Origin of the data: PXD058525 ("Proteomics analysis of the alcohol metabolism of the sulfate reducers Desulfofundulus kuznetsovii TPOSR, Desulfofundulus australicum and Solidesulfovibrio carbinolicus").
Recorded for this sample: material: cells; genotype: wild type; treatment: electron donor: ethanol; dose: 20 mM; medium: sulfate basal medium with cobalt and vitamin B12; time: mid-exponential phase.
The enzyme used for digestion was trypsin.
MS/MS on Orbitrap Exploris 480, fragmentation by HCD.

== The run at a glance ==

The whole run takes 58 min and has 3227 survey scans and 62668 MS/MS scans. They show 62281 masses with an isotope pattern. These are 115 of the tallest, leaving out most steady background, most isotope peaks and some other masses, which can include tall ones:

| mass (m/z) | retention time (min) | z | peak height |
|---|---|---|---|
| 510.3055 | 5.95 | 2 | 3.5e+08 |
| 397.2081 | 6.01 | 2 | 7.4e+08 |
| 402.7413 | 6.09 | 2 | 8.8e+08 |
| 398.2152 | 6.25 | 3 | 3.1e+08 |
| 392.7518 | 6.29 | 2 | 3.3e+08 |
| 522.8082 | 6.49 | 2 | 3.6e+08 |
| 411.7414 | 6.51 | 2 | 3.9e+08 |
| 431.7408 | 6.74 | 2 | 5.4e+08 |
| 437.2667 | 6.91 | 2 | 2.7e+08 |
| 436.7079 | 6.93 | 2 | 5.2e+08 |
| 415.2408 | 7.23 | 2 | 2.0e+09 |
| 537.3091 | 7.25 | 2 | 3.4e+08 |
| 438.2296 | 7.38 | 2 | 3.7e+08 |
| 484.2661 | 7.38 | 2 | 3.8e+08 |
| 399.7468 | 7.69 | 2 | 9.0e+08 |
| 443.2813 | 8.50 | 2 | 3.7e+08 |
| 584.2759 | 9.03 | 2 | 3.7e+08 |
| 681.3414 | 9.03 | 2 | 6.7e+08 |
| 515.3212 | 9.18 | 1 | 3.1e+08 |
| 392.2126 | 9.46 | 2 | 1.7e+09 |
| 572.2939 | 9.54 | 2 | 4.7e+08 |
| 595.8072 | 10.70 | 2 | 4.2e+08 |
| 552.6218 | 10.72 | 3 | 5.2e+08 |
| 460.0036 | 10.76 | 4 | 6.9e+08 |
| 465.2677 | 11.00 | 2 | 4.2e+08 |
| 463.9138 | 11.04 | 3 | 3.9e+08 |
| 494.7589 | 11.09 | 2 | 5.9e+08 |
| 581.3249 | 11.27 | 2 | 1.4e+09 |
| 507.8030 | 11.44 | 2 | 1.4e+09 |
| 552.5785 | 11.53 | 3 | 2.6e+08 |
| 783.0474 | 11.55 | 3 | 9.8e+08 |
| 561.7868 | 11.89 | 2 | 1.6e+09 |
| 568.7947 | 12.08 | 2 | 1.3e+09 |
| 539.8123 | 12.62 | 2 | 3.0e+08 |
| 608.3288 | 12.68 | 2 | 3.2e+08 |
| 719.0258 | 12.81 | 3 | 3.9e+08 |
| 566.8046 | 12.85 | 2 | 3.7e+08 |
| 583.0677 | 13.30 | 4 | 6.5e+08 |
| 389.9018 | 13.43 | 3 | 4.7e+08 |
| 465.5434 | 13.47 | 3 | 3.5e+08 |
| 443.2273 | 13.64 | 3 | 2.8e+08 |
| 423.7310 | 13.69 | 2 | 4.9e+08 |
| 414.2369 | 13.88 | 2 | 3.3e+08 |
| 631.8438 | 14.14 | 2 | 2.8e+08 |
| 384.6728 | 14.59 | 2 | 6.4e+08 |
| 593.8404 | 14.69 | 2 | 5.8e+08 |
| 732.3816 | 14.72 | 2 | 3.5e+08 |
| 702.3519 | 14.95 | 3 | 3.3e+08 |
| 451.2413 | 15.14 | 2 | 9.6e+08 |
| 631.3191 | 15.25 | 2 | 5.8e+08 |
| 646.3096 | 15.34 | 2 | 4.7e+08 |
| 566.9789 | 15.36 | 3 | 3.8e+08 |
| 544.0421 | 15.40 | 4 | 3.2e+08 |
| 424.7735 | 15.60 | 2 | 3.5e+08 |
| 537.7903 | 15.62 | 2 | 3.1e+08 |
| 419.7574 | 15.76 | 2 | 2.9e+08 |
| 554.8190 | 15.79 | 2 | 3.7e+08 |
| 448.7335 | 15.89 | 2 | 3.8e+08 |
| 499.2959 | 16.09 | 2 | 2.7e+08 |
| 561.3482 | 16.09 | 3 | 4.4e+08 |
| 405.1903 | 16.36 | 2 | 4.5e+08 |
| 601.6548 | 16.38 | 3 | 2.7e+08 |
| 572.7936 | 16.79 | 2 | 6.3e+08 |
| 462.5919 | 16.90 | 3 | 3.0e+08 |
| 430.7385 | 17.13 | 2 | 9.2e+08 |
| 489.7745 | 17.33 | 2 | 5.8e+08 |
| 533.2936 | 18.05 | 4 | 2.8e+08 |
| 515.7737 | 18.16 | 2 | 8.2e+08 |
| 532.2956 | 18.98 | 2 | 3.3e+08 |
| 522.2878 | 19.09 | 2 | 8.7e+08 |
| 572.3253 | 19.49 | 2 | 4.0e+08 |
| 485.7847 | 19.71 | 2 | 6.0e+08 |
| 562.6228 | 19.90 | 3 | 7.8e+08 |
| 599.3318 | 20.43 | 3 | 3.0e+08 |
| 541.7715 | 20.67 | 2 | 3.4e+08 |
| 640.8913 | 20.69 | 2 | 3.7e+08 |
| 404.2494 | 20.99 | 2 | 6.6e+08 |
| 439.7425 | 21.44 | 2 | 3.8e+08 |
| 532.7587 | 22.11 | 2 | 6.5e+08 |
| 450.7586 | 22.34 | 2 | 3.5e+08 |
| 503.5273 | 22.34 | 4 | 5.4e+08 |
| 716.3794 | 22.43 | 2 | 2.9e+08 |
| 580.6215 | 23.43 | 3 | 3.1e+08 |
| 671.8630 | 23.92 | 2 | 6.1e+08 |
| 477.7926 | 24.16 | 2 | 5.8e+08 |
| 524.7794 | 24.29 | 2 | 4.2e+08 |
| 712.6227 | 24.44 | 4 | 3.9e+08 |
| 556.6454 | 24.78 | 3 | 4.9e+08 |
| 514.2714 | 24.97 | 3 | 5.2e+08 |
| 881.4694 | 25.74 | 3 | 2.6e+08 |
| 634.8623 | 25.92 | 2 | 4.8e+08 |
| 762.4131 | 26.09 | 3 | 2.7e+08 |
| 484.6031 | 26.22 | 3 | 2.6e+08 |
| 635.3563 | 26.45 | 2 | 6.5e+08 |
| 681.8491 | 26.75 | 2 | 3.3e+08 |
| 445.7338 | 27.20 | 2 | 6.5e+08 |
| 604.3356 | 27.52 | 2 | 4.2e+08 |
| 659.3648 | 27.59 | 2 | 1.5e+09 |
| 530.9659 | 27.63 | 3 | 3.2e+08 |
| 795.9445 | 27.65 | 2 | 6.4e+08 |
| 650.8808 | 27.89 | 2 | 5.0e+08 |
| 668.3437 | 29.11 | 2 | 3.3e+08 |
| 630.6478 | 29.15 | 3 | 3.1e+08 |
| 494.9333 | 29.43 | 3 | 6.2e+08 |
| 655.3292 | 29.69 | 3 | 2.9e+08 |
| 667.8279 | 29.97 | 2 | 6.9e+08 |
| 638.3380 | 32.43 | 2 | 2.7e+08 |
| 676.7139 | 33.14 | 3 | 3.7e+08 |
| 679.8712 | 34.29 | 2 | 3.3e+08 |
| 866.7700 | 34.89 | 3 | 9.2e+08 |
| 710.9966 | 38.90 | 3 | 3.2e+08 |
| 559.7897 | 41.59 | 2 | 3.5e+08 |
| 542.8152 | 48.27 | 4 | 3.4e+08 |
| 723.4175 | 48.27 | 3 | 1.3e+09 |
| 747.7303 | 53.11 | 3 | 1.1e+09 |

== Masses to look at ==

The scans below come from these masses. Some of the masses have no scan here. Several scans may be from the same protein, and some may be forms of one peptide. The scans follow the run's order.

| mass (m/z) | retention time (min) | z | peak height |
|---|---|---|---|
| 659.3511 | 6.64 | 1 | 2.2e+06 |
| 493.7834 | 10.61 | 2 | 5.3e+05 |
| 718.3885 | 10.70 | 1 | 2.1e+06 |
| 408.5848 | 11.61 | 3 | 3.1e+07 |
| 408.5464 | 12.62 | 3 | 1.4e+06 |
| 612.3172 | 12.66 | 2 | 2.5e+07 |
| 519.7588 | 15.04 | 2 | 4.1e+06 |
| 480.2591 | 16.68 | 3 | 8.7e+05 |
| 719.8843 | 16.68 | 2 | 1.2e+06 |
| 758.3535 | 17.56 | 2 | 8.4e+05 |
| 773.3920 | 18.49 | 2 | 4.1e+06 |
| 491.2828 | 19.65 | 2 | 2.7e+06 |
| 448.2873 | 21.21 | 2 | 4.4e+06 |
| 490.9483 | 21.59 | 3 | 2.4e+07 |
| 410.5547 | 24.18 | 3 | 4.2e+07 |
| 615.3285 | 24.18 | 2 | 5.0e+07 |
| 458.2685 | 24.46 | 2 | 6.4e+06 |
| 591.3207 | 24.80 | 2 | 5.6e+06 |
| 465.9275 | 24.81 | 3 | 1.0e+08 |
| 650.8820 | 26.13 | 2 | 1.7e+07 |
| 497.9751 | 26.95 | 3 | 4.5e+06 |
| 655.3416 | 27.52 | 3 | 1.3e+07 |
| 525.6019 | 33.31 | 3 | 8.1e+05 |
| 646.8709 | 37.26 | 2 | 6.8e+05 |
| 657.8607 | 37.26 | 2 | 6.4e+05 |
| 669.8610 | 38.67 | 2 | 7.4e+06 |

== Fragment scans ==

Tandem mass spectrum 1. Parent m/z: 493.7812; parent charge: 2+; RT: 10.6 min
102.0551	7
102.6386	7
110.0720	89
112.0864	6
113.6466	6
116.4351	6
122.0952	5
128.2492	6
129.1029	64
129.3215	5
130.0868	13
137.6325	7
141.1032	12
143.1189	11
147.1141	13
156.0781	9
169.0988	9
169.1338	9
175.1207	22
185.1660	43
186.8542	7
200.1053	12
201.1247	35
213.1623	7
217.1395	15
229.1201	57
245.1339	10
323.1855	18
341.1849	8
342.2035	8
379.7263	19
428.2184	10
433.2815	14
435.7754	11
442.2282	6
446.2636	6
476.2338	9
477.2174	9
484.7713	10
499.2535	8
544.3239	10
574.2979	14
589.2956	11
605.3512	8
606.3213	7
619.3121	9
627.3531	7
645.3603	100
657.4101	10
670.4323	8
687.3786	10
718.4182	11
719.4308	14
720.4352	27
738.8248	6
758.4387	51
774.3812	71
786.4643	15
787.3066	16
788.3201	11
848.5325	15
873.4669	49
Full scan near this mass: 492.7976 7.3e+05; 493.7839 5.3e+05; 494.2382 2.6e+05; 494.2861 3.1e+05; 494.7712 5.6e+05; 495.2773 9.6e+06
Suggested sequence: IDLPDKSAK [75%]
Source protein: Glycosyl transferase (C3Y92_01350, A0A4P6HGS8, Solidesulfovibrio carbinolicus), if the peptide is right
Assignments: y1 at 147.1141, y4 at 433.2815, y4 2+ at 217.1395, y6 at 645.3603, y6 2+ at 323.1855, y7 at 758.4387, y7 2+ at 379.7263, y8 at 873.4669, b2 at 229.1201, b3 at 342.2035, y1-H2O at 129.1029, y1-NH3 at 130.0868, y6-H2O at 627.3531, a2 at 201.1247, prec-H2O 2+ at 484.7713, int PDK at 341.1849, int PDKS at 428.2184, int PDKSA at 499.2535

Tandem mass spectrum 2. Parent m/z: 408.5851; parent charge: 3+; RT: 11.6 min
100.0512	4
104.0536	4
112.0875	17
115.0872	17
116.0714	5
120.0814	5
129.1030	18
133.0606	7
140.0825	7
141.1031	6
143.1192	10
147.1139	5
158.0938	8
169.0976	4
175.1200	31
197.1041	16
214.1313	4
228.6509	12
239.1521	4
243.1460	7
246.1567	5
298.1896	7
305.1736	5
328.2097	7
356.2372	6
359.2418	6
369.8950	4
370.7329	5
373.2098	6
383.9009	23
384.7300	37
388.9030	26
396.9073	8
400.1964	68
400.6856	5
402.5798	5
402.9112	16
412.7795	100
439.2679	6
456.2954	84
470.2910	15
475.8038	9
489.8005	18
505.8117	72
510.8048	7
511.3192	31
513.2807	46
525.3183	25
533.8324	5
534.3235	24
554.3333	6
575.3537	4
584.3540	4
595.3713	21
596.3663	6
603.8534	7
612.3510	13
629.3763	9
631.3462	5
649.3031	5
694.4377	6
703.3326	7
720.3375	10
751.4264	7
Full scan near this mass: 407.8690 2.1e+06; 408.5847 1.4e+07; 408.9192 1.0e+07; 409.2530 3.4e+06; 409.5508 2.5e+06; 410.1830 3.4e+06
Suggested sequence: GRADLVRPLAR [99%]
Source protein: (Fe-S)-binding protein (C3Y92_12620, A0A4P6HLF2, Solidesulfovibrio carbinolicus)
Assignments: y1 at 175.1200, y2 at 246.1567, y3 at 359.2418, y4 at 456.2954, y4 2+ at 228.6509, y6 2+ at 356.2372, y7 2+ at 412.7795, y8 2+ at 470.2910, y9 2+ at 505.8117, b2 at 214.1313, b4 at 400.1964, b5 at 513.2807, b6 at 612.3510, b7 2+ at 384.7300, b9 2+ at 489.8005, b10 2+ at 525.3183, y1-NH3 at 158.0938, y4-NH3 at 439.2679, y5-NH3 at 595.3713, y5-NH3 2+ at 298.1896, y6-NH3 at 694.4377, y10-NH3 2+ at 575.3537, b2-NH3 at 197.1041, b7-NH3 at 751.4264, a6 at 584.3540, prec-H2O 3+ at 402.5798, prec-NH3 3+ at 402.9112, immonium R-NH3 at 112.0875

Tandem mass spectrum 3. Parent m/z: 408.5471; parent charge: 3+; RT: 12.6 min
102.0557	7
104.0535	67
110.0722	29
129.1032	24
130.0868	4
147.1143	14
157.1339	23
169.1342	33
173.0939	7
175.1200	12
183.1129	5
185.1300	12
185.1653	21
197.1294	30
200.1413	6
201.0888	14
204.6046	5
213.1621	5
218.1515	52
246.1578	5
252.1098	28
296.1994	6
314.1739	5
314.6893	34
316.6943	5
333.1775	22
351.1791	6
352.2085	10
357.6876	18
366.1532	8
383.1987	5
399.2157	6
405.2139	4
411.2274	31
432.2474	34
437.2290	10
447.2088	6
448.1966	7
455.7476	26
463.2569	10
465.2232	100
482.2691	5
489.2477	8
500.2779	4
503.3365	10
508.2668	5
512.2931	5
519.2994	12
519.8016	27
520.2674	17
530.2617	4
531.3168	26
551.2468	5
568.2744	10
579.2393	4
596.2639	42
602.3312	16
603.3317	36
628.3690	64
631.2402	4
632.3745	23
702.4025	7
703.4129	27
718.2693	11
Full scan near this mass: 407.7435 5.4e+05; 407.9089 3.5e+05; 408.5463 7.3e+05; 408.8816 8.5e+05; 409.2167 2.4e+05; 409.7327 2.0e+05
Suggested sequence: HNVGGMPVVDAK [99%]
Source protein: CBS domain-containing protein (C3Y92_01935, A0A4P6HHV2, Solidesulfovibrio carbinolicus)
Assignments: y1 at 147.1143, y2 at 218.1515, y3 at 333.1775, y4 at 432.2474, y5 at 531.3168, y6 at 628.3690, y6 2+ at 314.6893, y9 2+ at 437.2290, b2 at 252.1098, b3 at 351.1791, b4 2+ at 204.6046, b5 at 465.2232, b6 at 596.2639, y1-H2O at 129.1032, y1-NH3 at 130.0868, y2-H2O at 200.1413, b5-H2O at 447.2088, b5-NH3 at 448.1966, b6-NH3 at 579.2393, b11-H2O 2+ at 530.2617, int PV-CO at 169.1342, int PV at 197.1294, int PVV at 296.1994, int VVD at 314.1739, int PVVD at 411.2274, immonium M at 104.0535, immonium H at 110.0722

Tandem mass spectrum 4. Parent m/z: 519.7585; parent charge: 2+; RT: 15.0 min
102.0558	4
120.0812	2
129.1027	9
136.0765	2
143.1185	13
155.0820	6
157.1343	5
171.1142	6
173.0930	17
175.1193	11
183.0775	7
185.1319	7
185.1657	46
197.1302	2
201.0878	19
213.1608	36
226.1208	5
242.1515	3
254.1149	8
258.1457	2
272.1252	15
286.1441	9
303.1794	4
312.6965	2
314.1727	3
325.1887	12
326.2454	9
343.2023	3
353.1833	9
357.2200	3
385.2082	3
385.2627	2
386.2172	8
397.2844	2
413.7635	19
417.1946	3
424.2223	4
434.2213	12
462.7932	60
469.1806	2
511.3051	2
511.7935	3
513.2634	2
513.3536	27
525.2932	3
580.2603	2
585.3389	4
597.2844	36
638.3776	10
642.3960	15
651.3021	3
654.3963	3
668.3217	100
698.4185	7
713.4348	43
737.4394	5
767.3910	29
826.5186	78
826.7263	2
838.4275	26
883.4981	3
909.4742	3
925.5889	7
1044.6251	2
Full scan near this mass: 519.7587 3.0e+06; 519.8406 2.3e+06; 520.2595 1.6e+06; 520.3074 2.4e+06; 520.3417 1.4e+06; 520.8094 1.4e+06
Suggested sequence: EAAVAYMQR [99%]
Source protein: Glycosyl transferase (C3Y92_01350, A0A4P6HGS8, Solidesulfovibrio carbinolicus)
Assignments: y1 at 175.1193, y2 at 303.1794, y3 at 434.2213, y4 at 597.2844, y5 at 668.3217, y6 at 767.3910, y7 at 838.4275, y8 at 909.4742, b2 at 201.0878, b3 at 272.1252, y3-NH3 at 417.1946, y4-NH3 at 580.2603, b2-H2O at 183.0775, b3-H2O at 254.1149, b4-H2O at 353.1833, b5-H2O at 424.2223, a1 at 102.0558, a2 at 173.0930, int AAV at 242.1515, immonium Y at 136.0765

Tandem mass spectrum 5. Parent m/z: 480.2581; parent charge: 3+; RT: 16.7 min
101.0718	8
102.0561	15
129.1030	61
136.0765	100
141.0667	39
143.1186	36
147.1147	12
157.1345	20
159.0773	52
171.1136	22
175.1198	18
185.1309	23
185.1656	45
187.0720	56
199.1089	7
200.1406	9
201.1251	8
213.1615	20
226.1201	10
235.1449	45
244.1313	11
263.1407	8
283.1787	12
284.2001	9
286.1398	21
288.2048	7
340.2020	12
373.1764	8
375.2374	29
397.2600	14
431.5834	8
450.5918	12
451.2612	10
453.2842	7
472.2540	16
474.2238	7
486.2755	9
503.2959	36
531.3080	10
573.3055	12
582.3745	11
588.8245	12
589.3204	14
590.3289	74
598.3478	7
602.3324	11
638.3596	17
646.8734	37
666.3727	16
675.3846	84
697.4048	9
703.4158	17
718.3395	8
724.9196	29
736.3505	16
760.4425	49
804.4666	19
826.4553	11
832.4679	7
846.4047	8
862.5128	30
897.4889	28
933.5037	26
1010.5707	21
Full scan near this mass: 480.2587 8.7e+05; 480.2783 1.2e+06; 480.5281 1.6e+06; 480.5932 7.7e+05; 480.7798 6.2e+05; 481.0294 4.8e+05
Suggested sequence: YVDKETLSQSLR [99%]
Source protein: Recombination protein RecR (recR, A0A4P6HL30, Solidesulfovibrio carbinolicus)
Assignments: y1 at 175.1198, y2 at 288.2048, y3 at 375.2374, y4 at 503.2959, y5 at 590.3289, y6 at 703.4158, y7 at 804.4666, y8 at 933.5037, y9 2+ at 531.3080, y10 2+ at 588.8245, y11 2+ at 638.3596, b2 at 263.1407, b6 at 736.3505, y4-NH3 at 486.2755, y5-NH3 at 573.3055, b6-H2O at 718.3395, a2 at 235.1449, int DKE at 373.1764, int DKET at 474.2238, immonium Q at 101.0718, immonium E at 102.0561, immonium Y at 136.0765, y10 2+ M+1 at 589.3204

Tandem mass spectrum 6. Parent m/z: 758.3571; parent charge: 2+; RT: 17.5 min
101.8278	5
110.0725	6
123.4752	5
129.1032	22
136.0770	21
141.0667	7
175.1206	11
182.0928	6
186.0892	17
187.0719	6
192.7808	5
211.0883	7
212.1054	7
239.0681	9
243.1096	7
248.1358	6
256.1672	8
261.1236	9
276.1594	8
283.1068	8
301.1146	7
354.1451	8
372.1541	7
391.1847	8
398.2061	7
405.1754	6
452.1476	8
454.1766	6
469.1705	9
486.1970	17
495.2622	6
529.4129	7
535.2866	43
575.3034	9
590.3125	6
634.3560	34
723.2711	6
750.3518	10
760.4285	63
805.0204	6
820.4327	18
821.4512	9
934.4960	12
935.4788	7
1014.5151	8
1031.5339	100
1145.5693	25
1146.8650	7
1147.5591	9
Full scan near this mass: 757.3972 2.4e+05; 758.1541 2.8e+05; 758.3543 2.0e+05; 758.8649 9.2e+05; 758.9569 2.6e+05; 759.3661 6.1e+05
Suggested sequence: no reliable match
Seems to contain ions of: ADGQNPNWVSTTAR, 2+, precursor 758.87. Ions: y1 at 175.1206, b2 at 187.0719, b4 at 372.1541, b5 at 486.1970, y5 at 535.2866, y6 at 634.3560, y7 at 820.4327, y9 at 1031.5339, y10 at 1145.5693

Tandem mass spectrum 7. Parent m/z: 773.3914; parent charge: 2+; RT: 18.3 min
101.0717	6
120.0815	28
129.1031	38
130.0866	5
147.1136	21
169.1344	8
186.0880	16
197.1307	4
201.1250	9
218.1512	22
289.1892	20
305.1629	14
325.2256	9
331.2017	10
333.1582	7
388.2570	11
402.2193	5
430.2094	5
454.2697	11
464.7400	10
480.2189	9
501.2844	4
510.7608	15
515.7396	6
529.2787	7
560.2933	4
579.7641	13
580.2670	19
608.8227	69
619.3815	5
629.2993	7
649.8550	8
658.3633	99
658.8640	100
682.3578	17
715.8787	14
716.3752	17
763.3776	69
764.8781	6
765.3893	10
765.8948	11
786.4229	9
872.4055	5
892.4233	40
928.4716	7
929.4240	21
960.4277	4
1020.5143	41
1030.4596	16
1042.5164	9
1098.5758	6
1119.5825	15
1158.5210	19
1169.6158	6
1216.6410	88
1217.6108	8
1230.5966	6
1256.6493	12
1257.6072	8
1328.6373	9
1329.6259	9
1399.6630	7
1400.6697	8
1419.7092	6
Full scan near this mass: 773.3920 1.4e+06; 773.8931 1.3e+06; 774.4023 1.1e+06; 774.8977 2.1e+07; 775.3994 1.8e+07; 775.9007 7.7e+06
Suggested sequence: DDPFREQAAQVAAK [99%]
Source protein: (Fe-S)-binding protein (C3Y92_12620, A0A4P6HLF2, Solidesulfovibrio carbinolicus)
Assignments: y1 at 147.1136, y2 at 218.1512, y3 at 289.1892, y4 at 388.2570, y12 2+ at 658.3633, y13 2+ at 715.8787, b8 2+ at 480.2189, b9 at 1030.4596, b9 2+ at 515.7396, b10 at 1158.5210, b10 2+ at 579.7641, b11 at 1257.6072, b11 2+ at 629.2993, b12 at 1328.6373, b13 at 1399.6630, y1-H2O at 129.1031, y1-NH3 at 130.0866, y2-NH3 at 201.1250, y12-NH3 2+ at 649.8550, prec-NH3 2+ at 764.8781, immonium Q at 101.0717, immonium F at 120.0815, y12 2+ M+1 at 658.8640, y13 2+ M+1 at 716.3752, b13 M+1 at 1400.6697

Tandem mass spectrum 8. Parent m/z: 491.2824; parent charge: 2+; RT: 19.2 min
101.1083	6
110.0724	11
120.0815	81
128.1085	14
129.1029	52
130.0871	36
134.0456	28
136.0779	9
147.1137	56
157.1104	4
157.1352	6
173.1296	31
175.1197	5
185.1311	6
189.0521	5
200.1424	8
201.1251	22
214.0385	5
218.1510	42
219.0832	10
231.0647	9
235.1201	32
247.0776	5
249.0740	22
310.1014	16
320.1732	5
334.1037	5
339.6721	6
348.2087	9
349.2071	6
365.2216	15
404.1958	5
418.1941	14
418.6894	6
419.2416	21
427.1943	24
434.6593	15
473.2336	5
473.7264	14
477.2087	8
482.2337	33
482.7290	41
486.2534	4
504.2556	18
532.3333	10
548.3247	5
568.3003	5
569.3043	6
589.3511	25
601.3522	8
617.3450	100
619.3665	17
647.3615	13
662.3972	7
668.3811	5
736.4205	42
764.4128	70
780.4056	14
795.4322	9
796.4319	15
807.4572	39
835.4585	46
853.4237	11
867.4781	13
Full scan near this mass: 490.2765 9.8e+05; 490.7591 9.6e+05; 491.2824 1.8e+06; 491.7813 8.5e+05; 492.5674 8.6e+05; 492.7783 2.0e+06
Suggested sequence: RYPSLFAK [99%]
Source protein: (Fe-S)-binding protein (C3Y92_12620, A0A4P6HLF2, Solidesulfovibrio carbinolicus)
Assignments: y1 at 147.1137, y2 at 218.1510, y3 at 365.2216, y6 at 662.3972, b2 at 320.1732, b4 at 504.2556, b5 at 617.3450, b6 at 764.4128, b7 at 835.4585, y1-H2O at 129.1029, y1-NH3 at 130.0871, y2-H2O at 200.1424, y2-NH3 at 201.1251, b4-H2O at 486.2534, a5 at 589.3511, a6 at 736.4205, a7 at 807.4572, immonium K at 101.1083, immonium F at 120.0815, immonium Y at 136.0779

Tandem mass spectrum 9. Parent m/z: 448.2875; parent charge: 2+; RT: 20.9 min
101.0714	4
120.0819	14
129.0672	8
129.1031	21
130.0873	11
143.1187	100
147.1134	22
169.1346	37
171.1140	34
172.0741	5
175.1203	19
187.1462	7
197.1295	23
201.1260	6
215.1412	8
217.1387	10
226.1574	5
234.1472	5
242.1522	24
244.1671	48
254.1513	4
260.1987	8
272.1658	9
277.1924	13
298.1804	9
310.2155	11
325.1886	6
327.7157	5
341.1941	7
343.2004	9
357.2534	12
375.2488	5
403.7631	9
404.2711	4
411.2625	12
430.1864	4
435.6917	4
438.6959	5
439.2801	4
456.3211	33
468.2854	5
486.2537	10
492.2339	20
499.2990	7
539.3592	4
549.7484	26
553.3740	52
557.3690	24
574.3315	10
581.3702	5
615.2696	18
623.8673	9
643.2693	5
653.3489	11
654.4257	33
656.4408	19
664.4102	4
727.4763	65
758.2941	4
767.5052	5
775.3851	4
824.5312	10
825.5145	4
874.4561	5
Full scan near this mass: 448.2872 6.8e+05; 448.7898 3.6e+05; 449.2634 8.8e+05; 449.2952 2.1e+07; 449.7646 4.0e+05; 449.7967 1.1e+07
Suggested sequence: AGLTPVLPK [99%]
Source protein: (Fe-S)-binding protein (C3Y92_12620, A0A4P6HLF2, Solidesulfovibrio carbinolicus)
Assignments: y1 at 147.1134, y2 at 244.1671, y3 at 357.2534, y4 at 456.3211, y5 at 553.3740, y5 2+ at 277.1924, y6 at 654.4257, y6 2+ at 327.7157, y7 at 767.5052, y8 at 824.5312, b2 at 129.0672, b3 at 242.1522, b4 at 343.2004, y1-H2O at 129.1031, y1-NH3 at 130.0873, y2-H2O at 226.1574, y7-H2O 2+ at 375.2488, y8-H2O 2+ at 403.7631, b4-H2O at 325.1886, a2 at 101.0714, prec-H2O 2+ at 439.2801, int TPV at 298.1804, int PVL at 310.2155, int LTPV at 411.2625

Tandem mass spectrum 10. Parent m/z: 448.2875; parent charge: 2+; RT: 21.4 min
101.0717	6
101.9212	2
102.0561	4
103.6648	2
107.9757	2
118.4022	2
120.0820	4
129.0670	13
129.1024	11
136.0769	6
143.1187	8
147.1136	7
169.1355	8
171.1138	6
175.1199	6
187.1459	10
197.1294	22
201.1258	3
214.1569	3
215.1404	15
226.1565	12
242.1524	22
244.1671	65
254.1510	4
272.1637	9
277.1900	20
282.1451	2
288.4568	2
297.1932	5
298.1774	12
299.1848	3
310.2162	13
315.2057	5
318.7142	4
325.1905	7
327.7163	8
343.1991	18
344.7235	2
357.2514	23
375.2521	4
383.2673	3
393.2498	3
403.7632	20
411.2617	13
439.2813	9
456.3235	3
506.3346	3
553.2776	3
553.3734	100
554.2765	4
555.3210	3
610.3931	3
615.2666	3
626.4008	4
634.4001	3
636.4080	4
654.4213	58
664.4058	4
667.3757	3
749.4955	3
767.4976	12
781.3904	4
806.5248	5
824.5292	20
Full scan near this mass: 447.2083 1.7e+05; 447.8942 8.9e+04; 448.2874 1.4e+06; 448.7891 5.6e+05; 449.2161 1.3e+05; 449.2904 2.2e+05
Same precursor as scan 9. The peaks in common include that scan's y2, y3, y4, y5, y5 2+, y6, y6 2+ and y8.
Suggested sequence: AGLTPVLPK [99%]
Source protein: (Fe-S)-binding protein (C3Y92_12620, A0A4P6HLF2, Solidesulfovibrio carbinolicus)
Assignments: y1 at 147.1136, y2 at 244.1671, y3 at 357.2514, y4 at 456.3235, y5 at 553.3734, y5 2+ at 277.1900, y6 at 654.4213, y6 2+ at 327.7163, y8 at 824.5292, b2 at 129.0670, b3 at 242.1524, b4 at 343.1991, y1-H2O at 129.1024, y2-H2O at 226.1565, y6-H2O at 636.4080, y7-H2O at 749.4955, y7-H2O 2+ at 375.2521, y8-H2O at 806.5248, y8-H2O 2+ at 403.7632, b4-H2O at 325.1905, b7-H2O at 634.4001, a2 at 101.0717, a3 at 214.1569, a4 at 315.2057, prec-H2O 2+ at 439.2813, int GL-CO at 143.1187, int PV-CO at 169.1355, int GL at 171.1138, int LT-CO at 187.1459, int PV at 197.1294, int LT at 215.1404, int GLT-H2O at 254.1510, int GLT at 272.1637, int TPV at 298.1774, int PVL at 310.2162, int LTPV at 411.2617

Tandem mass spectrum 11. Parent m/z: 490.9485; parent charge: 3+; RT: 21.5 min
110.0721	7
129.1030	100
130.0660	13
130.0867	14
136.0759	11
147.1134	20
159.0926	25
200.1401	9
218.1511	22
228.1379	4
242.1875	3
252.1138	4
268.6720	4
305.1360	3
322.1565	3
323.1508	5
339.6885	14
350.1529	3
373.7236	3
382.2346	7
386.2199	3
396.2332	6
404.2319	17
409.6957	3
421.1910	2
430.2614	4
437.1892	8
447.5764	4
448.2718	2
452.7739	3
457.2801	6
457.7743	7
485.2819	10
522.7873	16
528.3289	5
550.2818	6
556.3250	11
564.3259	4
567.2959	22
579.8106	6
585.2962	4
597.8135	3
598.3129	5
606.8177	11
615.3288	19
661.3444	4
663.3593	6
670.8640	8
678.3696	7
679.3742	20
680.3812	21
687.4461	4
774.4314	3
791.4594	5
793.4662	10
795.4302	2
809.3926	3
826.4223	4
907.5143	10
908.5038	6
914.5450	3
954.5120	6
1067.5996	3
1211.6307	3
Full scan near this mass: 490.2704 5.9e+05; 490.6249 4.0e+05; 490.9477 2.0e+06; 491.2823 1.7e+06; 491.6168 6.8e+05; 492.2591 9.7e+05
Suggested sequence: LKANHNLLYWAK [99%]
Source protein: CBS domain-containing protein (C3Y92_01935, A0A4P6HHV2, Solidesulfovibrio carbinolicus)
Assignments: y1 at 147.1134, y2 at 218.1511, y3 at 404.2319, y4 at 567.2959, y5 at 680.3812, y6 at 793.4662, y7 at 907.5143, y8 2+ at 522.7873, y9 2+ at 579.8106, y10 2+ at 615.3288, y11 2+ at 679.3742, b2 at 242.1875, b5 at 564.3259, b6 at 678.3696, b6 2+ at 339.6885, b7 at 791.4594, b7 2+ at 396.2332, b8 2+ at 452.7739, b9 at 1067.5996, y1-H2O at 129.1030, y1-NH3 at 130.0867, y2-H2O at 200.1401, y3-H2O at 386.2199, y5-NH3 at 663.3593, y10-NH3 2+ at 606.8177, y11-NH3 2+ at 670.8640, b6-NH3 at 661.3444, b7-NH3 at 774.4314, int NL at 228.1379, int YW-CO at 322.1565, int ANH at 323.1508, int YW at 350.1529, int YWA at 421.1910, int ANHN at 437.1892, immonium H at 110.0721, immonium Y at 136.0759, immonium W at 159.0926

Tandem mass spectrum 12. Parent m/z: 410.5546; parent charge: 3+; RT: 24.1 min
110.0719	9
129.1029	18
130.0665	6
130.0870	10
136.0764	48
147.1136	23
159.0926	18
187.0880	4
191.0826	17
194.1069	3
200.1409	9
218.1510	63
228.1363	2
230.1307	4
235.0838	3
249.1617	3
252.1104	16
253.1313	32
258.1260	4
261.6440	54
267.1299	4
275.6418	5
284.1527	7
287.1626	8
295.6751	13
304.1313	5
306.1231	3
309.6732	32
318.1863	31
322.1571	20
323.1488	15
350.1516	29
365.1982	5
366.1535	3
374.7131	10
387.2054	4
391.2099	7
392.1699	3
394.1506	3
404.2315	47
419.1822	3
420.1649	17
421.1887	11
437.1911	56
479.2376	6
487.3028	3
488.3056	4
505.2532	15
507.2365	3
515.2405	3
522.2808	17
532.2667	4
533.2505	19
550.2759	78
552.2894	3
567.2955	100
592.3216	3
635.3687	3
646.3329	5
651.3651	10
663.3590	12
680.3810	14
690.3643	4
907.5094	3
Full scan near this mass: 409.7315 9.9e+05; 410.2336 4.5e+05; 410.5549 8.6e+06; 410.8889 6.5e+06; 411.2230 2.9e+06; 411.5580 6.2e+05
Against scan 11, the neutral mass is about 241.18 Da lighter. Shared peaks include scan 11's y1, y2, y3, y4, y5 and y7. Shifted by that mass, divided by the ion's charge: that scan's b5 to 323.1488 (b3 here), b6 to 437.1911 (b4 here), b7 to 550.2759 (b5 here), b7 2+ to 275.6418 (b5 2+ here).
Suggested sequence: ANHNLLYWAK [99%]
Source protein: CBS domain-containing protein (C3Y92_01935, A0A4P6HHV2, Solidesulfovibrio carbinolicus)
Assignments: y1 at 147.1136, y2 at 218.1510, y3 at 404.2315, y4 at 567.2955, y4 2+ at 284.1527, y5 at 680.3810, y7 at 907.5094, b3 at 323.1488, b4 at 437.1911, b5 at 550.2759, b5 2+ at 275.6418, b6 at 663.3590, y1-H2O at 129.1029, y1-NH3 at 130.0870, y2-H2O at 200.1409, y3-NH3 at 387.2054, y3-NH3 2+ at 194.1069, b3-NH3 at 306.1231, b4-H2O at 419.1822, b4-NH3 at 420.1649, b5-H2O at 532.2667, b5-NH3 at 533.2505, b5-NH3 2+ at 267.1299, b6-NH3 at 646.3329, a5 at 522.2808, a6 at 635.3687, int NL at 228.1363, int WA-CO at 230.1307, int NH at 252.1104, int WA at 258.1260, int YW-CO at 322.1571, int YW at 350.1516, int HNL at 365.1982, int NHN at 366.1535, int YWA at 421.1887, int NHNL at 479.2376, immonium H at 110.0719, immonium Y at 136.0764, immonium W at 159.0926

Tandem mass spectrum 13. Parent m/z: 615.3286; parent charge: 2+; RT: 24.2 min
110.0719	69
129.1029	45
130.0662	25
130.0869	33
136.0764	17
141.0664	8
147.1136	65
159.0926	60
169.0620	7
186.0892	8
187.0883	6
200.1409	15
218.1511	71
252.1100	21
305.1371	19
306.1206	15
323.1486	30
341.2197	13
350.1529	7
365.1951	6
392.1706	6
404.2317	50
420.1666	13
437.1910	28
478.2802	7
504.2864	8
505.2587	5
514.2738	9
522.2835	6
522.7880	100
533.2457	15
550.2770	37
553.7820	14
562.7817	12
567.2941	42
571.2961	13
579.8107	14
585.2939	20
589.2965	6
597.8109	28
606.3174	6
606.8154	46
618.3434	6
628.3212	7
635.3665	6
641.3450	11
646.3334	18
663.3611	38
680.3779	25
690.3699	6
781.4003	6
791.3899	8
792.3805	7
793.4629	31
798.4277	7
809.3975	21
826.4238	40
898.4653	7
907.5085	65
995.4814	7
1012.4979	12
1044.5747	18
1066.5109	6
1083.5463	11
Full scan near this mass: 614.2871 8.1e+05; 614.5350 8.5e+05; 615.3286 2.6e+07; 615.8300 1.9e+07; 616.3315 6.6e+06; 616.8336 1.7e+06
The same neutral mass as scan 12, at another charge and at about the same time. The peaks in common include that scan's b5, b6, y1, y2, y3, y4, y5 and y7.
Suggested sequence: ANHNLLYWAK [99%]
Source protein: CBS domain-containing protein (C3Y92_01935, A0A4P6HHV2, Solidesulfovibrio carbinolicus)
Assignments: y1 at 147.1136, y2 at 218.1511, y3 at 404.2317, y4 at 567.2941, y5 at 680.3779, y6 at 793.4629, y7 at 907.5085, y8 at 1044.5747, y8 2+ at 522.7880, y9 2+ at 579.8107, b2 at 186.0892, b3 at 323.1486, b4 at 437.1910, b5 at 550.2770, b6 at 663.3611, b7 at 826.4238, b8 at 1012.4979, b9 at 1083.5463, y1-H2O at 129.1029, y1-NH3 at 130.0869, y2-H2O at 200.1409, y8-NH3 2+ at 514.2738, y9-NH3 2+ at 571.2961, b2-NH3 at 169.0620, b3-H2O at 305.1371, b3-NH3 at 306.1206, b4-NH3 at 420.1666, b5-NH3 at 533.2457, b6-NH3 at 646.3334, b7-NH3 at 809.3975, b8-NH3 at 995.4814, b9-NH3 at 1066.5109, a5 at 522.2835, a6 at 635.3665, a7 at 798.4277, prec-H2O 2+ at 606.3174, prec-NH3 2+ at 606.8154, int NH at 252.1100, int NLL at 341.2197, int YW at 350.1529, int HNL at 365.1951, int HNLL at 478.2802, int NLLY at 504.2864, immonium H at 110.0719, immonium Y at 136.0764, immonium W at 159.0926

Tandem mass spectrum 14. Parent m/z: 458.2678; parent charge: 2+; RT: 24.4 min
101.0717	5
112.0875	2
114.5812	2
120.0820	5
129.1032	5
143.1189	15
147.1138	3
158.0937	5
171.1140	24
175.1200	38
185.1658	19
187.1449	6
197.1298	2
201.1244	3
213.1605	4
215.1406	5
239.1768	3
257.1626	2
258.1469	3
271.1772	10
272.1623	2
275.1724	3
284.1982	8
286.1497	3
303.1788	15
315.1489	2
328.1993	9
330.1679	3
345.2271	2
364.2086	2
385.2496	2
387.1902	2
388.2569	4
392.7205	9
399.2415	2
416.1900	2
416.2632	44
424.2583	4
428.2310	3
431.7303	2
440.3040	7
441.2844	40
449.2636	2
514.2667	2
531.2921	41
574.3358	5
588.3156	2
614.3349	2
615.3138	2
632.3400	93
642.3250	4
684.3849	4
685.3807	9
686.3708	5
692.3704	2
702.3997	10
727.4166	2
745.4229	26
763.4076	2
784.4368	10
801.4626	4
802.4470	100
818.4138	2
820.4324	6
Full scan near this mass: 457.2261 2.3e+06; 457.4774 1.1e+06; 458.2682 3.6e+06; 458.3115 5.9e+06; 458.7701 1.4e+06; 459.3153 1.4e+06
Suggested sequence: LGLTDLGAR [99%]
Source protein: (Fe-S)-binding protein (C3Y92_12620, A0A4P6HLF2, Solidesulfovibrio carbinolicus)
Assignments: y1 at 175.1200, y3 at 303.1788, y4 at 416.2632, y5 at 531.2921, y6 at 632.3400, y7 at 745.4229, y8 at 802.4470, b2 at 171.1140, b3 at 284.1982, b4 at 385.2496, y1-NH3 at 158.0937, y3-NH3 at 286.1497, y4-NH3 at 399.2415, y5-NH3 at 514.2667, y6-H2O at 614.3349, y6-NH3 at 615.3138, y7-H2O at 727.4166, y7-H2O 2+ at 364.2086, y8-H2O at 784.4368, y8-H2O 2+ at 392.7205, a2 at 143.1189, prec-H2O 2+ at 449.2636, int LT-CO at 187.1449, int LT-H2O at 197.1298, int LT at 215.1406, int GLT at 272.1623, int LTD at 330.1679, int GLTD at 387.1902, immonium R-NH3 at 112.0875

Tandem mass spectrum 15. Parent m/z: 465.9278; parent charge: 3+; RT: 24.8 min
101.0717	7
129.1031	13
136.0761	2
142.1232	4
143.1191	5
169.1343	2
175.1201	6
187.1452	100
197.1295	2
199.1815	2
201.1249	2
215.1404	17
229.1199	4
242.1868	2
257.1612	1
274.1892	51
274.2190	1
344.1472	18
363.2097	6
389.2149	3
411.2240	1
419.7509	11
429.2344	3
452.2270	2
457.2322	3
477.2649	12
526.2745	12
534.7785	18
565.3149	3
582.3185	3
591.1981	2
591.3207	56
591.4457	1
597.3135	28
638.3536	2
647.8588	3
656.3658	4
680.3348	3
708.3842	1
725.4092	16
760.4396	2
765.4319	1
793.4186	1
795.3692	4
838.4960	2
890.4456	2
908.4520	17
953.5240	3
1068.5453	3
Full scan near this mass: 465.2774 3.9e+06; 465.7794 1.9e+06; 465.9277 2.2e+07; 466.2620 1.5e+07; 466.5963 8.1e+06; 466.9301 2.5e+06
Suggested sequence: TILDDLKAHDVR [99%]
Source protein: CBS domain-containing protein (C3Y92_01935, A0A4P6HHV2, Solidesulfovibrio carbinolicus)
Assignments: y1 at 175.1201, y2 at 274.1892, y3 at 389.2149, y4 at 526.2745, y5 at 597.3135, y6 at 725.4092, y6 2+ at 363.2097, y7 at 838.4960, y7 2+ at 419.7509, y8 at 953.5240, y8 2+ at 477.2649, y9 at 1068.5453, y9 2+ at 534.7785, y10 2+ at 591.3207, y11 2+ at 647.8588, b2 at 215.1404, y2-NH3 at 257.1612, y6-NH3 at 708.3842, y10-H2O 2+ at 582.3185, b2-H2O at 197.1295, a2 at 187.1452, int LD-CO at 201.1249, int LD at 229.1199, int LK at 242.1868, int LDD at 344.1472, int KAHD at 452.2270, int ILDD at 457.2322

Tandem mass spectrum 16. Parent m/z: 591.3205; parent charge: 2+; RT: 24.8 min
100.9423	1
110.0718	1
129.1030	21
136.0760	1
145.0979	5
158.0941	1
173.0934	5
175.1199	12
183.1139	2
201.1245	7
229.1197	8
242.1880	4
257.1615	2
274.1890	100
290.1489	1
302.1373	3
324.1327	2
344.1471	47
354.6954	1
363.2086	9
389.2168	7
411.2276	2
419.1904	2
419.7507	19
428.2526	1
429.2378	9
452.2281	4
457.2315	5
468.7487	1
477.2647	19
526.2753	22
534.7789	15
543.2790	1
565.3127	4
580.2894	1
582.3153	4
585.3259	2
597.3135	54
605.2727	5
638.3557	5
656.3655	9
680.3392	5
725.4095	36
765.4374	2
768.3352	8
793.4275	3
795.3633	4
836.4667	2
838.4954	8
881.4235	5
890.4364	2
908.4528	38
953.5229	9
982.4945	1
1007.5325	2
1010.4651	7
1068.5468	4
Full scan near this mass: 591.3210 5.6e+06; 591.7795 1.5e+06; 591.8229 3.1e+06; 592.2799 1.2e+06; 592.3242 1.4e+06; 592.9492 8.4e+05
Relative to scan 15, this peptide measures about 214.14 Da lighter. The two peak together, so the shorter may have broken off the longer in the ion source. The peaks in common include scan 15's y6, y6 2+, y7, y7 2+, y8, y8 2+, y9 and y9 2+.
Suggested sequence: LDDLKAHDVR [99%]
Source protein: CBS domain-containing protein (C3Y92_01935, A0A4P6HHV2, Solidesulfovibrio carbinolicus)
Assignments: y1 at 175.1199, y2 at 274.1890, y3 at 389.2168, y4 at 526.2753, y5 at 597.3135, y6 at 725.4095, y6 2+ at 363.2086, y7 at 838.4954, y7 2+ at 419.7507, y8 at 953.5229, y8 2+ at 477.2647, y9 at 1068.5468, y9 2+ at 534.7789, b2 at 229.1197, b3 at 344.1471, b4 at 457.2315, b5 at 585.3259, b6 at 656.3655, b7 at 793.4275, b8 at 908.4528, y1-NH3 at 158.0941, y2-NH3 at 257.1615, y5-NH3 at 580.2894, y6-NH3 2+ at 354.6954, y8-NH3 2+ at 468.7487, b6-H2O at 638.3557, b8-H2O at 890.4364, a2 at 201.1245, a4 at 429.2378, prec-H2O 2+ at 582.3153, int LK at 242.1880, int AHD at 324.1327, int DLKA at 428.2526, int KAHD at 452.2281, immonium H at 110.0718

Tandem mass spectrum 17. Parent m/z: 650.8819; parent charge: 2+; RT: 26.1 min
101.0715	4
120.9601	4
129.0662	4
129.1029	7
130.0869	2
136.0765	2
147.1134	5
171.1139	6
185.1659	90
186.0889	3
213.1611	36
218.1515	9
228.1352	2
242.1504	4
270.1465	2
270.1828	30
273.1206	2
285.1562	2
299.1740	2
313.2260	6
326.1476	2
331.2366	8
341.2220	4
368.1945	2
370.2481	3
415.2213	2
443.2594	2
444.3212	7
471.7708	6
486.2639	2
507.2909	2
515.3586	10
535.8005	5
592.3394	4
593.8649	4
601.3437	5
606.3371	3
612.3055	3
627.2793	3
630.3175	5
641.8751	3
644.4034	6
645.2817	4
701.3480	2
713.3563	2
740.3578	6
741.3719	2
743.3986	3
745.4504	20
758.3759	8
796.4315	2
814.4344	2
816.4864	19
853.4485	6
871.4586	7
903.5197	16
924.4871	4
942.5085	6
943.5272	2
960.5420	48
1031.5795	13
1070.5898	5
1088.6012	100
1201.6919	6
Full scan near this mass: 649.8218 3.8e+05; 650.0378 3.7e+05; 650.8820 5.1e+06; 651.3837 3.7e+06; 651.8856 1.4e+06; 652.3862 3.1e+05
Suggested sequence: VLGAGSATEALLAK [99%]
Source protein: (Fe-S)-binding protein (C3Y92_12620, A0A4P6HLF2, Solidesulfovibrio carbinolicus)
Assignments: y1 at 147.1134, y2 at 218.1515, y3 at 331.2366, y4 at 444.3212, y5 at 515.3586, y6 at 644.4034, y7 at 745.4504, y8 at 816.4864, y9 at 903.5197, y10 at 960.5420, y11 at 1031.5795, y12 at 1088.6012, y13 at 1201.6919, y13 2+ at 601.3437, b2 at 213.1611, b3 at 270.1828, b4 at 341.2220, y1-H2O at 129.1029, y1-NH3 at 130.0869, y3-H2O at 313.2260, y9-H2O 2+ at 443.2594, y10-H2O 2+ at 471.7708, y11-H2O 2+ at 507.2909, y12-H2O at 1070.5898, y12-H2O 2+ at 535.8005, y13-H2O 2+ at 592.3394, a2 at 185.1659, prec-H2O 2+ at 641.8751, int GA-CO at 101.0715, int GA at 129.0662, int LG at 171.1139, int GAG at 186.0889, int LGA at 242.1504, int GAGS at 273.1206, int LGAG at 299.1740, int TEAL at 415.2213

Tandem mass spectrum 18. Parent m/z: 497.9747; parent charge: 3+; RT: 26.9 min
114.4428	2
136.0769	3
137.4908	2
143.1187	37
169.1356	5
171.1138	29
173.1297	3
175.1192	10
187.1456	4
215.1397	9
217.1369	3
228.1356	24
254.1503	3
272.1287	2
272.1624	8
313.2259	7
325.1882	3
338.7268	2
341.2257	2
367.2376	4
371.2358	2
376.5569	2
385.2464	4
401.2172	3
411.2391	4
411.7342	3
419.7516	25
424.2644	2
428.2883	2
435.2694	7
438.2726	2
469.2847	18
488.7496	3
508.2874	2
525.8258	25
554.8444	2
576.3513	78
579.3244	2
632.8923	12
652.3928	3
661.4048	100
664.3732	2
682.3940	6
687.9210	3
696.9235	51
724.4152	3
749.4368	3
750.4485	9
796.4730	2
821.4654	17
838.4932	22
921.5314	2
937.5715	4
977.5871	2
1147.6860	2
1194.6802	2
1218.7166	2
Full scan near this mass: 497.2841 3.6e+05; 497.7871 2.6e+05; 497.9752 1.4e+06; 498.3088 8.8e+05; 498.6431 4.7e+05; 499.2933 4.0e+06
Suggested sequence: VAGLTLVPLARPER [99%]
Source protein: (Fe-S)-binding protein (C3Y92_12620, A0A4P6HLF2, Solidesulfovibrio carbinolicus)
Assignments: y1 at 175.1192, y3 at 401.2172, y7 at 838.4932, y7 2+ at 419.7516, y8 at 937.5715, y8 2+ at 469.2847, y9 2+ at 525.8258, y10 2+ at 576.3513, y11 2+ at 632.8923, y12 2+ at 661.4048, y13 2+ at 696.9235, b2 at 171.1138, b3 at 228.1356, y6-NH3 at 724.4152, y7-NH3 at 821.4654, y7-NH3 2+ at 411.2391, y12-H2O 2+ at 652.3928, y13-H2O 2+ at 687.9210, a2 at 143.1187, int LT-CO at 187.1456, int LT at 215.1397, int GLT-H2O at 254.1503, int GLT at 272.1624, int GLTL at 385.2464

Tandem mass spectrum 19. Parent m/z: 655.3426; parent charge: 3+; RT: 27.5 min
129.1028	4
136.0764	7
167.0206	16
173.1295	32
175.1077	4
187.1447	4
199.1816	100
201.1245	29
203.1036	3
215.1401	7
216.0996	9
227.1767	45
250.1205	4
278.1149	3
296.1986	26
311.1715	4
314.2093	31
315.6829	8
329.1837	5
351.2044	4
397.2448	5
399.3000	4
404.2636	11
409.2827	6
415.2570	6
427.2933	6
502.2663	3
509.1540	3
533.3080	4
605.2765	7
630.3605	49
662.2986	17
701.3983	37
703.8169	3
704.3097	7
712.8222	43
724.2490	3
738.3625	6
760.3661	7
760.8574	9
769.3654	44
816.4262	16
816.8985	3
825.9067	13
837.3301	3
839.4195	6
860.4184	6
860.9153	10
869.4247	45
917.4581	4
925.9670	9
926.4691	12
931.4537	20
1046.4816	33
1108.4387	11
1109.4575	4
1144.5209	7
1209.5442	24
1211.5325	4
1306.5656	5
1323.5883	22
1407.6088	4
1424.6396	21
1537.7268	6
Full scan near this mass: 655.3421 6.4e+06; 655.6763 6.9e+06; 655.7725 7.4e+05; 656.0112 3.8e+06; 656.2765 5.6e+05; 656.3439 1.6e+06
Suggested sequence: ILSILTNYDDDAPETRK [99%]
Source protein: CBS domain-containing protein (C3Y92_01935, A0A4P6HHV2, Solidesulfovibrio carbinolicus)
Assignments: y3 at 404.2636, y4 at 533.3080, y5 at 630.3605, y5 2+ at 315.6829, y6 at 701.3983, y6 2+ at 351.2044, y7 at 816.4262, y8 at 931.4537, y9 at 1046.4816, y10 at 1209.5442, y10 2+ at 605.2765, y11 at 1323.5883, y11 2+ at 662.2986, y12 at 1424.6396, y12 2+ at 712.8222, y13 at 1537.7268, y13 2+ at 769.3654, y14 2+ at 825.9067, y15 2+ at 869.4247, y16 2+ at 925.9670, b2 at 227.1767, b3 at 314.2093, b4 at 427.2933, y1-H2O at 129.1028, y11-NH3 at 1306.5656, y12-NH3 at 1407.6088, y12-H2O 2+ at 703.8169, y12-NH3 2+ at 704.3097, y13-H2O 2+ at 760.3661, y13-NH3 2+ at 760.8574, y14-H2O 2+ at 816.8985, y15-H2O 2+ at 860.4184, y15-NH3 2+ at 860.9153, y16-NH3 2+ at 917.4581, b3-H2O at 296.1986, b4-H2O at 409.2827, a2 at 199.1816, a4 at 399.3000, int LS-CO at 173.1295, int LT-CO at 187.1447, int LS at 201.1245, int LT at 215.1401, int TN at 216.0996, int NY-CO at 250.1205, int NY at 278.1149, int LTN-H2O at 311.1715, int LTN at 329.1837, int SILT at 415.2570, int YDDD at 509.1540, immonium Y at 136.0764, y16 2+ M+1 at 926.4691

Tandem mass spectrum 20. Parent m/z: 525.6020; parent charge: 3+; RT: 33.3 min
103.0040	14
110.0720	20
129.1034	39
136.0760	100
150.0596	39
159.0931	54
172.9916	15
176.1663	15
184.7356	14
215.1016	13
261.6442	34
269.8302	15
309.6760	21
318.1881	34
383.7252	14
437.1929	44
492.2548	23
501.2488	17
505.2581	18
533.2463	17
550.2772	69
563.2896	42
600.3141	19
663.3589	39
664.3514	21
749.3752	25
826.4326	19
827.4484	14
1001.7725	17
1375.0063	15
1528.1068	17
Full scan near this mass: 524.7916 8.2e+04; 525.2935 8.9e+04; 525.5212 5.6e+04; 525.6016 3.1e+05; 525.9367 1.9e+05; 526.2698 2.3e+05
Against scan 13, the neutral mass is about 345.14 Da heavier. Recurring here: that scan's b4, b5, b6 and b7. Moved by the same mass: that scan's y1 to 492.2548 (y4 here), y2 to 563.2896 (y5 here), y3 to 749.3752 (y6 here).
Suggested sequence: ANHNLLYWAKDVM [99%]
Source protein: CBS domain-containing protein (C3Y92_01935, A0A4P6HHV2, Solidesulfovibrio carbinolicus)
Assignments: y1 at 150.0596, y4 at 492.2548, y5 at 563.2896, y6 at 749.3752, b4 at 437.1929, b5 at 550.2772, b6 at 663.3589, b7 at 826.4326, b5-NH3 at 533.2463, int WAKD at 501.2488, immonium H at 110.0720, immonium Y at 136.0760, immonium W at 159.0931

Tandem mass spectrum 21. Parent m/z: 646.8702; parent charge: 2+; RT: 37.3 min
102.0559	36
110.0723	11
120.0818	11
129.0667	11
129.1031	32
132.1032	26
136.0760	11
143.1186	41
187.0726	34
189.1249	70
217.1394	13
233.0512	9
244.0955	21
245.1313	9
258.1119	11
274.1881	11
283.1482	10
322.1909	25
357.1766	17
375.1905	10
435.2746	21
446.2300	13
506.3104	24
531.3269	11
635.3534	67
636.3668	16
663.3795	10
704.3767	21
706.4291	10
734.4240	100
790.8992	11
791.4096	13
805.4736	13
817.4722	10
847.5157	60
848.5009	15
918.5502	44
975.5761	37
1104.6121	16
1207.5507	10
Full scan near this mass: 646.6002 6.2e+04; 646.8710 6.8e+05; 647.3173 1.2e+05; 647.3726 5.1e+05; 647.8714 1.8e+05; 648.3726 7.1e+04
Suggested sequence: ALHLAEVLAGEGI [99%]
Source protein: (Fe-S)-binding protein (C3Y92_12620, A0A4P6HLF2, Solidesulfovibrio carbinolicus)
Assignments: y1 at 132.1032, y2 at 189.1249, y4 at 375.1905, y5 at 446.2300, b3 at 322.1909, b4 at 435.2746, b5 at 506.3104, b6 at 635.3534, b7 at 734.4240, b8 at 847.5157, b9 at 918.5502, b10 at 975.5761, b11 at 1104.6121, y4-H2O at 357.1766, a7 at 706.4291, int AG at 129.0667, int GE at 187.0726, int GEG at 244.0955, int AGE at 258.1119, immonium E at 102.0559, immonium H at 110.0723

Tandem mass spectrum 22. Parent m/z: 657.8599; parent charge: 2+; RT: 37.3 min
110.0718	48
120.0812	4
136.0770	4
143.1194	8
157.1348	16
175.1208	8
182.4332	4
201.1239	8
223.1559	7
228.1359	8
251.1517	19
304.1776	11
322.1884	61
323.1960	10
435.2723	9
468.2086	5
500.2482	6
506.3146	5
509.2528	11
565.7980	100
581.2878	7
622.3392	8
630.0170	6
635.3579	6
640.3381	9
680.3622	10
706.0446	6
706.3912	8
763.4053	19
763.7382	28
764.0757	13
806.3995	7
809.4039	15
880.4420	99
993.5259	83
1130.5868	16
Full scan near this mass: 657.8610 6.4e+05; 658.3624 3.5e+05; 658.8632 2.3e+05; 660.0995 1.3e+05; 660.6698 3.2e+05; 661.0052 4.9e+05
Relative to scan 21, this peptide measures about 21.98 Da heavier. Recurring here: scan 21's b3, b4, b5 and b6. Shifted by that mass: that scan's y5 to 468.2086.
Suggested sequence: ALHLAEVLAGEGI with a sodium ion in place of a proton (+21.982 Da) (unlocalised) [90%]
Source protein: (Fe-S)-binding protein (C3Y92_12620, A0A4P6HLF2, Solidesulfovibrio carbinolicus)
Assignments: y5 at 468.2086, y6 at 581.2878, y7 at 680.3622, y8 at 809.4039, y9 at 880.4420, y10 at 993.5259, y11 at 1130.5868, y11 2+ at 565.7980, y12 2+ at 622.3392, b3 at 322.1884, b4 at 435.2723, b5 at 506.3146, b6 at 635.3579, b3-H2O at 304.1776, a2 at 157.1348, int LH-CO at 223.1559, int LH at 251.1517, immonium H at 110.0718

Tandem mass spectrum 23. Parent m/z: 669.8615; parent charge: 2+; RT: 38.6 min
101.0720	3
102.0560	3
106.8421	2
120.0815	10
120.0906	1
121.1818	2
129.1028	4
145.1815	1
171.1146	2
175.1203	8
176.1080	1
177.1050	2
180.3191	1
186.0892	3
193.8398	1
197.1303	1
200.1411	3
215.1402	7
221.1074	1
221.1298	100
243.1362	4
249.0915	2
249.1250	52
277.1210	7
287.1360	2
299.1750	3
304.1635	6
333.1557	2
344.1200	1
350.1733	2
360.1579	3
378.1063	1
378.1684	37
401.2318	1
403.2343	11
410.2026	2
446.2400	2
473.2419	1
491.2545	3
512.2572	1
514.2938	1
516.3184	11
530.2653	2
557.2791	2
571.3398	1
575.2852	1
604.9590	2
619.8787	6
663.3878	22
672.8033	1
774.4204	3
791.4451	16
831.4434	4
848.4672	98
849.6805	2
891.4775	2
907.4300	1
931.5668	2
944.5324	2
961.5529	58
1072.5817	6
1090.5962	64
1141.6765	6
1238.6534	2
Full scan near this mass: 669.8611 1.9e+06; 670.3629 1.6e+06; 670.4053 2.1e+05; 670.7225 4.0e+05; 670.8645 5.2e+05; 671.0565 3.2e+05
Suggested sequence: TFELGQFLVER [99%]
Source protein: (Fe-S)-binding protein (C3Y92_12620, A0A4P6HLF2, Solidesulfovibrio carbinolicus)
Assignments: y1 at 175.1203, y2 at 304.1635, y3 at 403.2343, y4 at 516.3184, y5 at 663.3878, y6 at 791.4451, y7 at 848.4672, y8 at 961.5529, y9 at 1090.5962, b2 at 249.1250, b3 at 378.1684, b4 at 491.2545, y2-NH3 at 287.1360, y6-NH3 at 774.4204, y7-NH3 at 831.4434, y8-NH3 at 944.5324, y9-H2O at 1072.5817, b3-H2O at 360.1579, b4-H2O at 473.2419, b5-H2O at 530.2653, a2 at 221.1298, a3 at 350.1733, int LG at 171.1146, int GQ at 186.0892, int EL-CO at 215.1402, int EL at 243.1362, int FE at 277.1210, int LGQ at 299.1750, int GQF at 333.1557, int LGQF at 446.2400, immonium Q at 101.0720, immonium E at 102.0560, immonium F at 120.0815

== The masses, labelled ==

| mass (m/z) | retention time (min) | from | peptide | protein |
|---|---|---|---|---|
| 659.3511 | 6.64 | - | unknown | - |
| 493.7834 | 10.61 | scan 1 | IDLPDKSAK (uncertain) | Glycosyl transferase (A0A4P6HGS8), if the peptide is right |
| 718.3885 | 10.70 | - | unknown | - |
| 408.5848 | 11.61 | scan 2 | GRADLVRPLAR | (Fe-S)-binding protein (A0A4P6HLF2) |
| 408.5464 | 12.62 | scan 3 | HNVGGMPVVDAK | CBS domain-containing protein (A0A4P6HHV2) |
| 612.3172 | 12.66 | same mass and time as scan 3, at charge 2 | HNVGGMPVVDAK | CBS domain-containing protein (A0A4P6HHV2) |
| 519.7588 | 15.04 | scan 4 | EAAVAYMQR | Glycosyl transferase (A0A4P6HGS8) |
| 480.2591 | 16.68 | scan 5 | YVDKETLSQSLR | recR |
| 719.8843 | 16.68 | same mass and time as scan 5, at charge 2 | YVDKETLSQSLR | recR |
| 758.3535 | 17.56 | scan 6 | unknown | - |
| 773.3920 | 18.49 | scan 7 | DDPFREQAAQVAAK | (Fe-S)-binding protein (A0A4P6HLF2) |
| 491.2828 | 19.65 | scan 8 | RYPSLFAK | (Fe-S)-binding protein (A0A4P6HLF2) |
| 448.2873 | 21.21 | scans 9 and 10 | AGLTPVLPK | (Fe-S)-binding protein (A0A4P6HLF2) |
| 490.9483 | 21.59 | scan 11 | LKANHNLLYWAK | CBS domain-containing protein (A0A4P6HHV2) |
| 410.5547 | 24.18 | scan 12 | ANHNLLYWAK | CBS domain-containing protein (A0A4P6HHV2) |
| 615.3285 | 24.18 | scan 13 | ANHNLLYWAK | CBS domain-containing protein (A0A4P6HHV2) |
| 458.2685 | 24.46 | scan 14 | LGLTDLGAR | (Fe-S)-binding protein (A0A4P6HLF2) |
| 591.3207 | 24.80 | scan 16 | LDDLKAHDVR | CBS domain-containing protein (A0A4P6HHV2) |
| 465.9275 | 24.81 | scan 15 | TILDDLKAHDVR | CBS domain-containing protein (A0A4P6HHV2) |
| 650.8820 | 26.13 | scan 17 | VLGAGSATEALLAK | (Fe-S)-binding protein (A0A4P6HLF2) |
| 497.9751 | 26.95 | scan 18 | VAGLTLVPLARPER | (Fe-S)-binding protein (A0A4P6HLF2) |
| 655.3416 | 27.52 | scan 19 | ILSILTNYDDDAPETRK | CBS domain-containing protein (A0A4P6HHV2) |
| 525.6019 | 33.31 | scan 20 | ANHNLLYWAKDVM | CBS domain-containing protein (A0A4P6HHV2) |
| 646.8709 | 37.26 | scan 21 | ALHLAEVLAGEGI | (Fe-S)-binding protein (A0A4P6HLF2) |
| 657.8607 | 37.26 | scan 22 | ALHLAEVLAGEGI with a sodium ion in place of a proton (+21.982 Da); the site is not settled | (Fe-S)-binding protein (A0A4P6HLF2) |
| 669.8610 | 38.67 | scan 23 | TFELGQFLVER | (Fe-S)-binding protein (A0A4P6HLF2) |

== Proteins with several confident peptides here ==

- Scans 2, 7, 8, 9, 10, 14, 17, 18, 21, 22 and 23: 9 peptides of (Fe-S)-binding protein (C3Y92_12620, A0A4P6HLF2, Solidesulfovibrio carbinolicus). These scans cover residues 29-37, 50-60, 85-126, 142-169 and 228-240 of its 240 residues.
- Scans 3, 11, 12, 13, 15, 16, 19 and 20: 7 peptides of CBS domain-containing protein (C3Y92_01935, A0A4P6HHV2, Solidesulfovibrio carbinolicus). These scans cover residues 105-116, 158-186 and 206-220 of its 220 residues.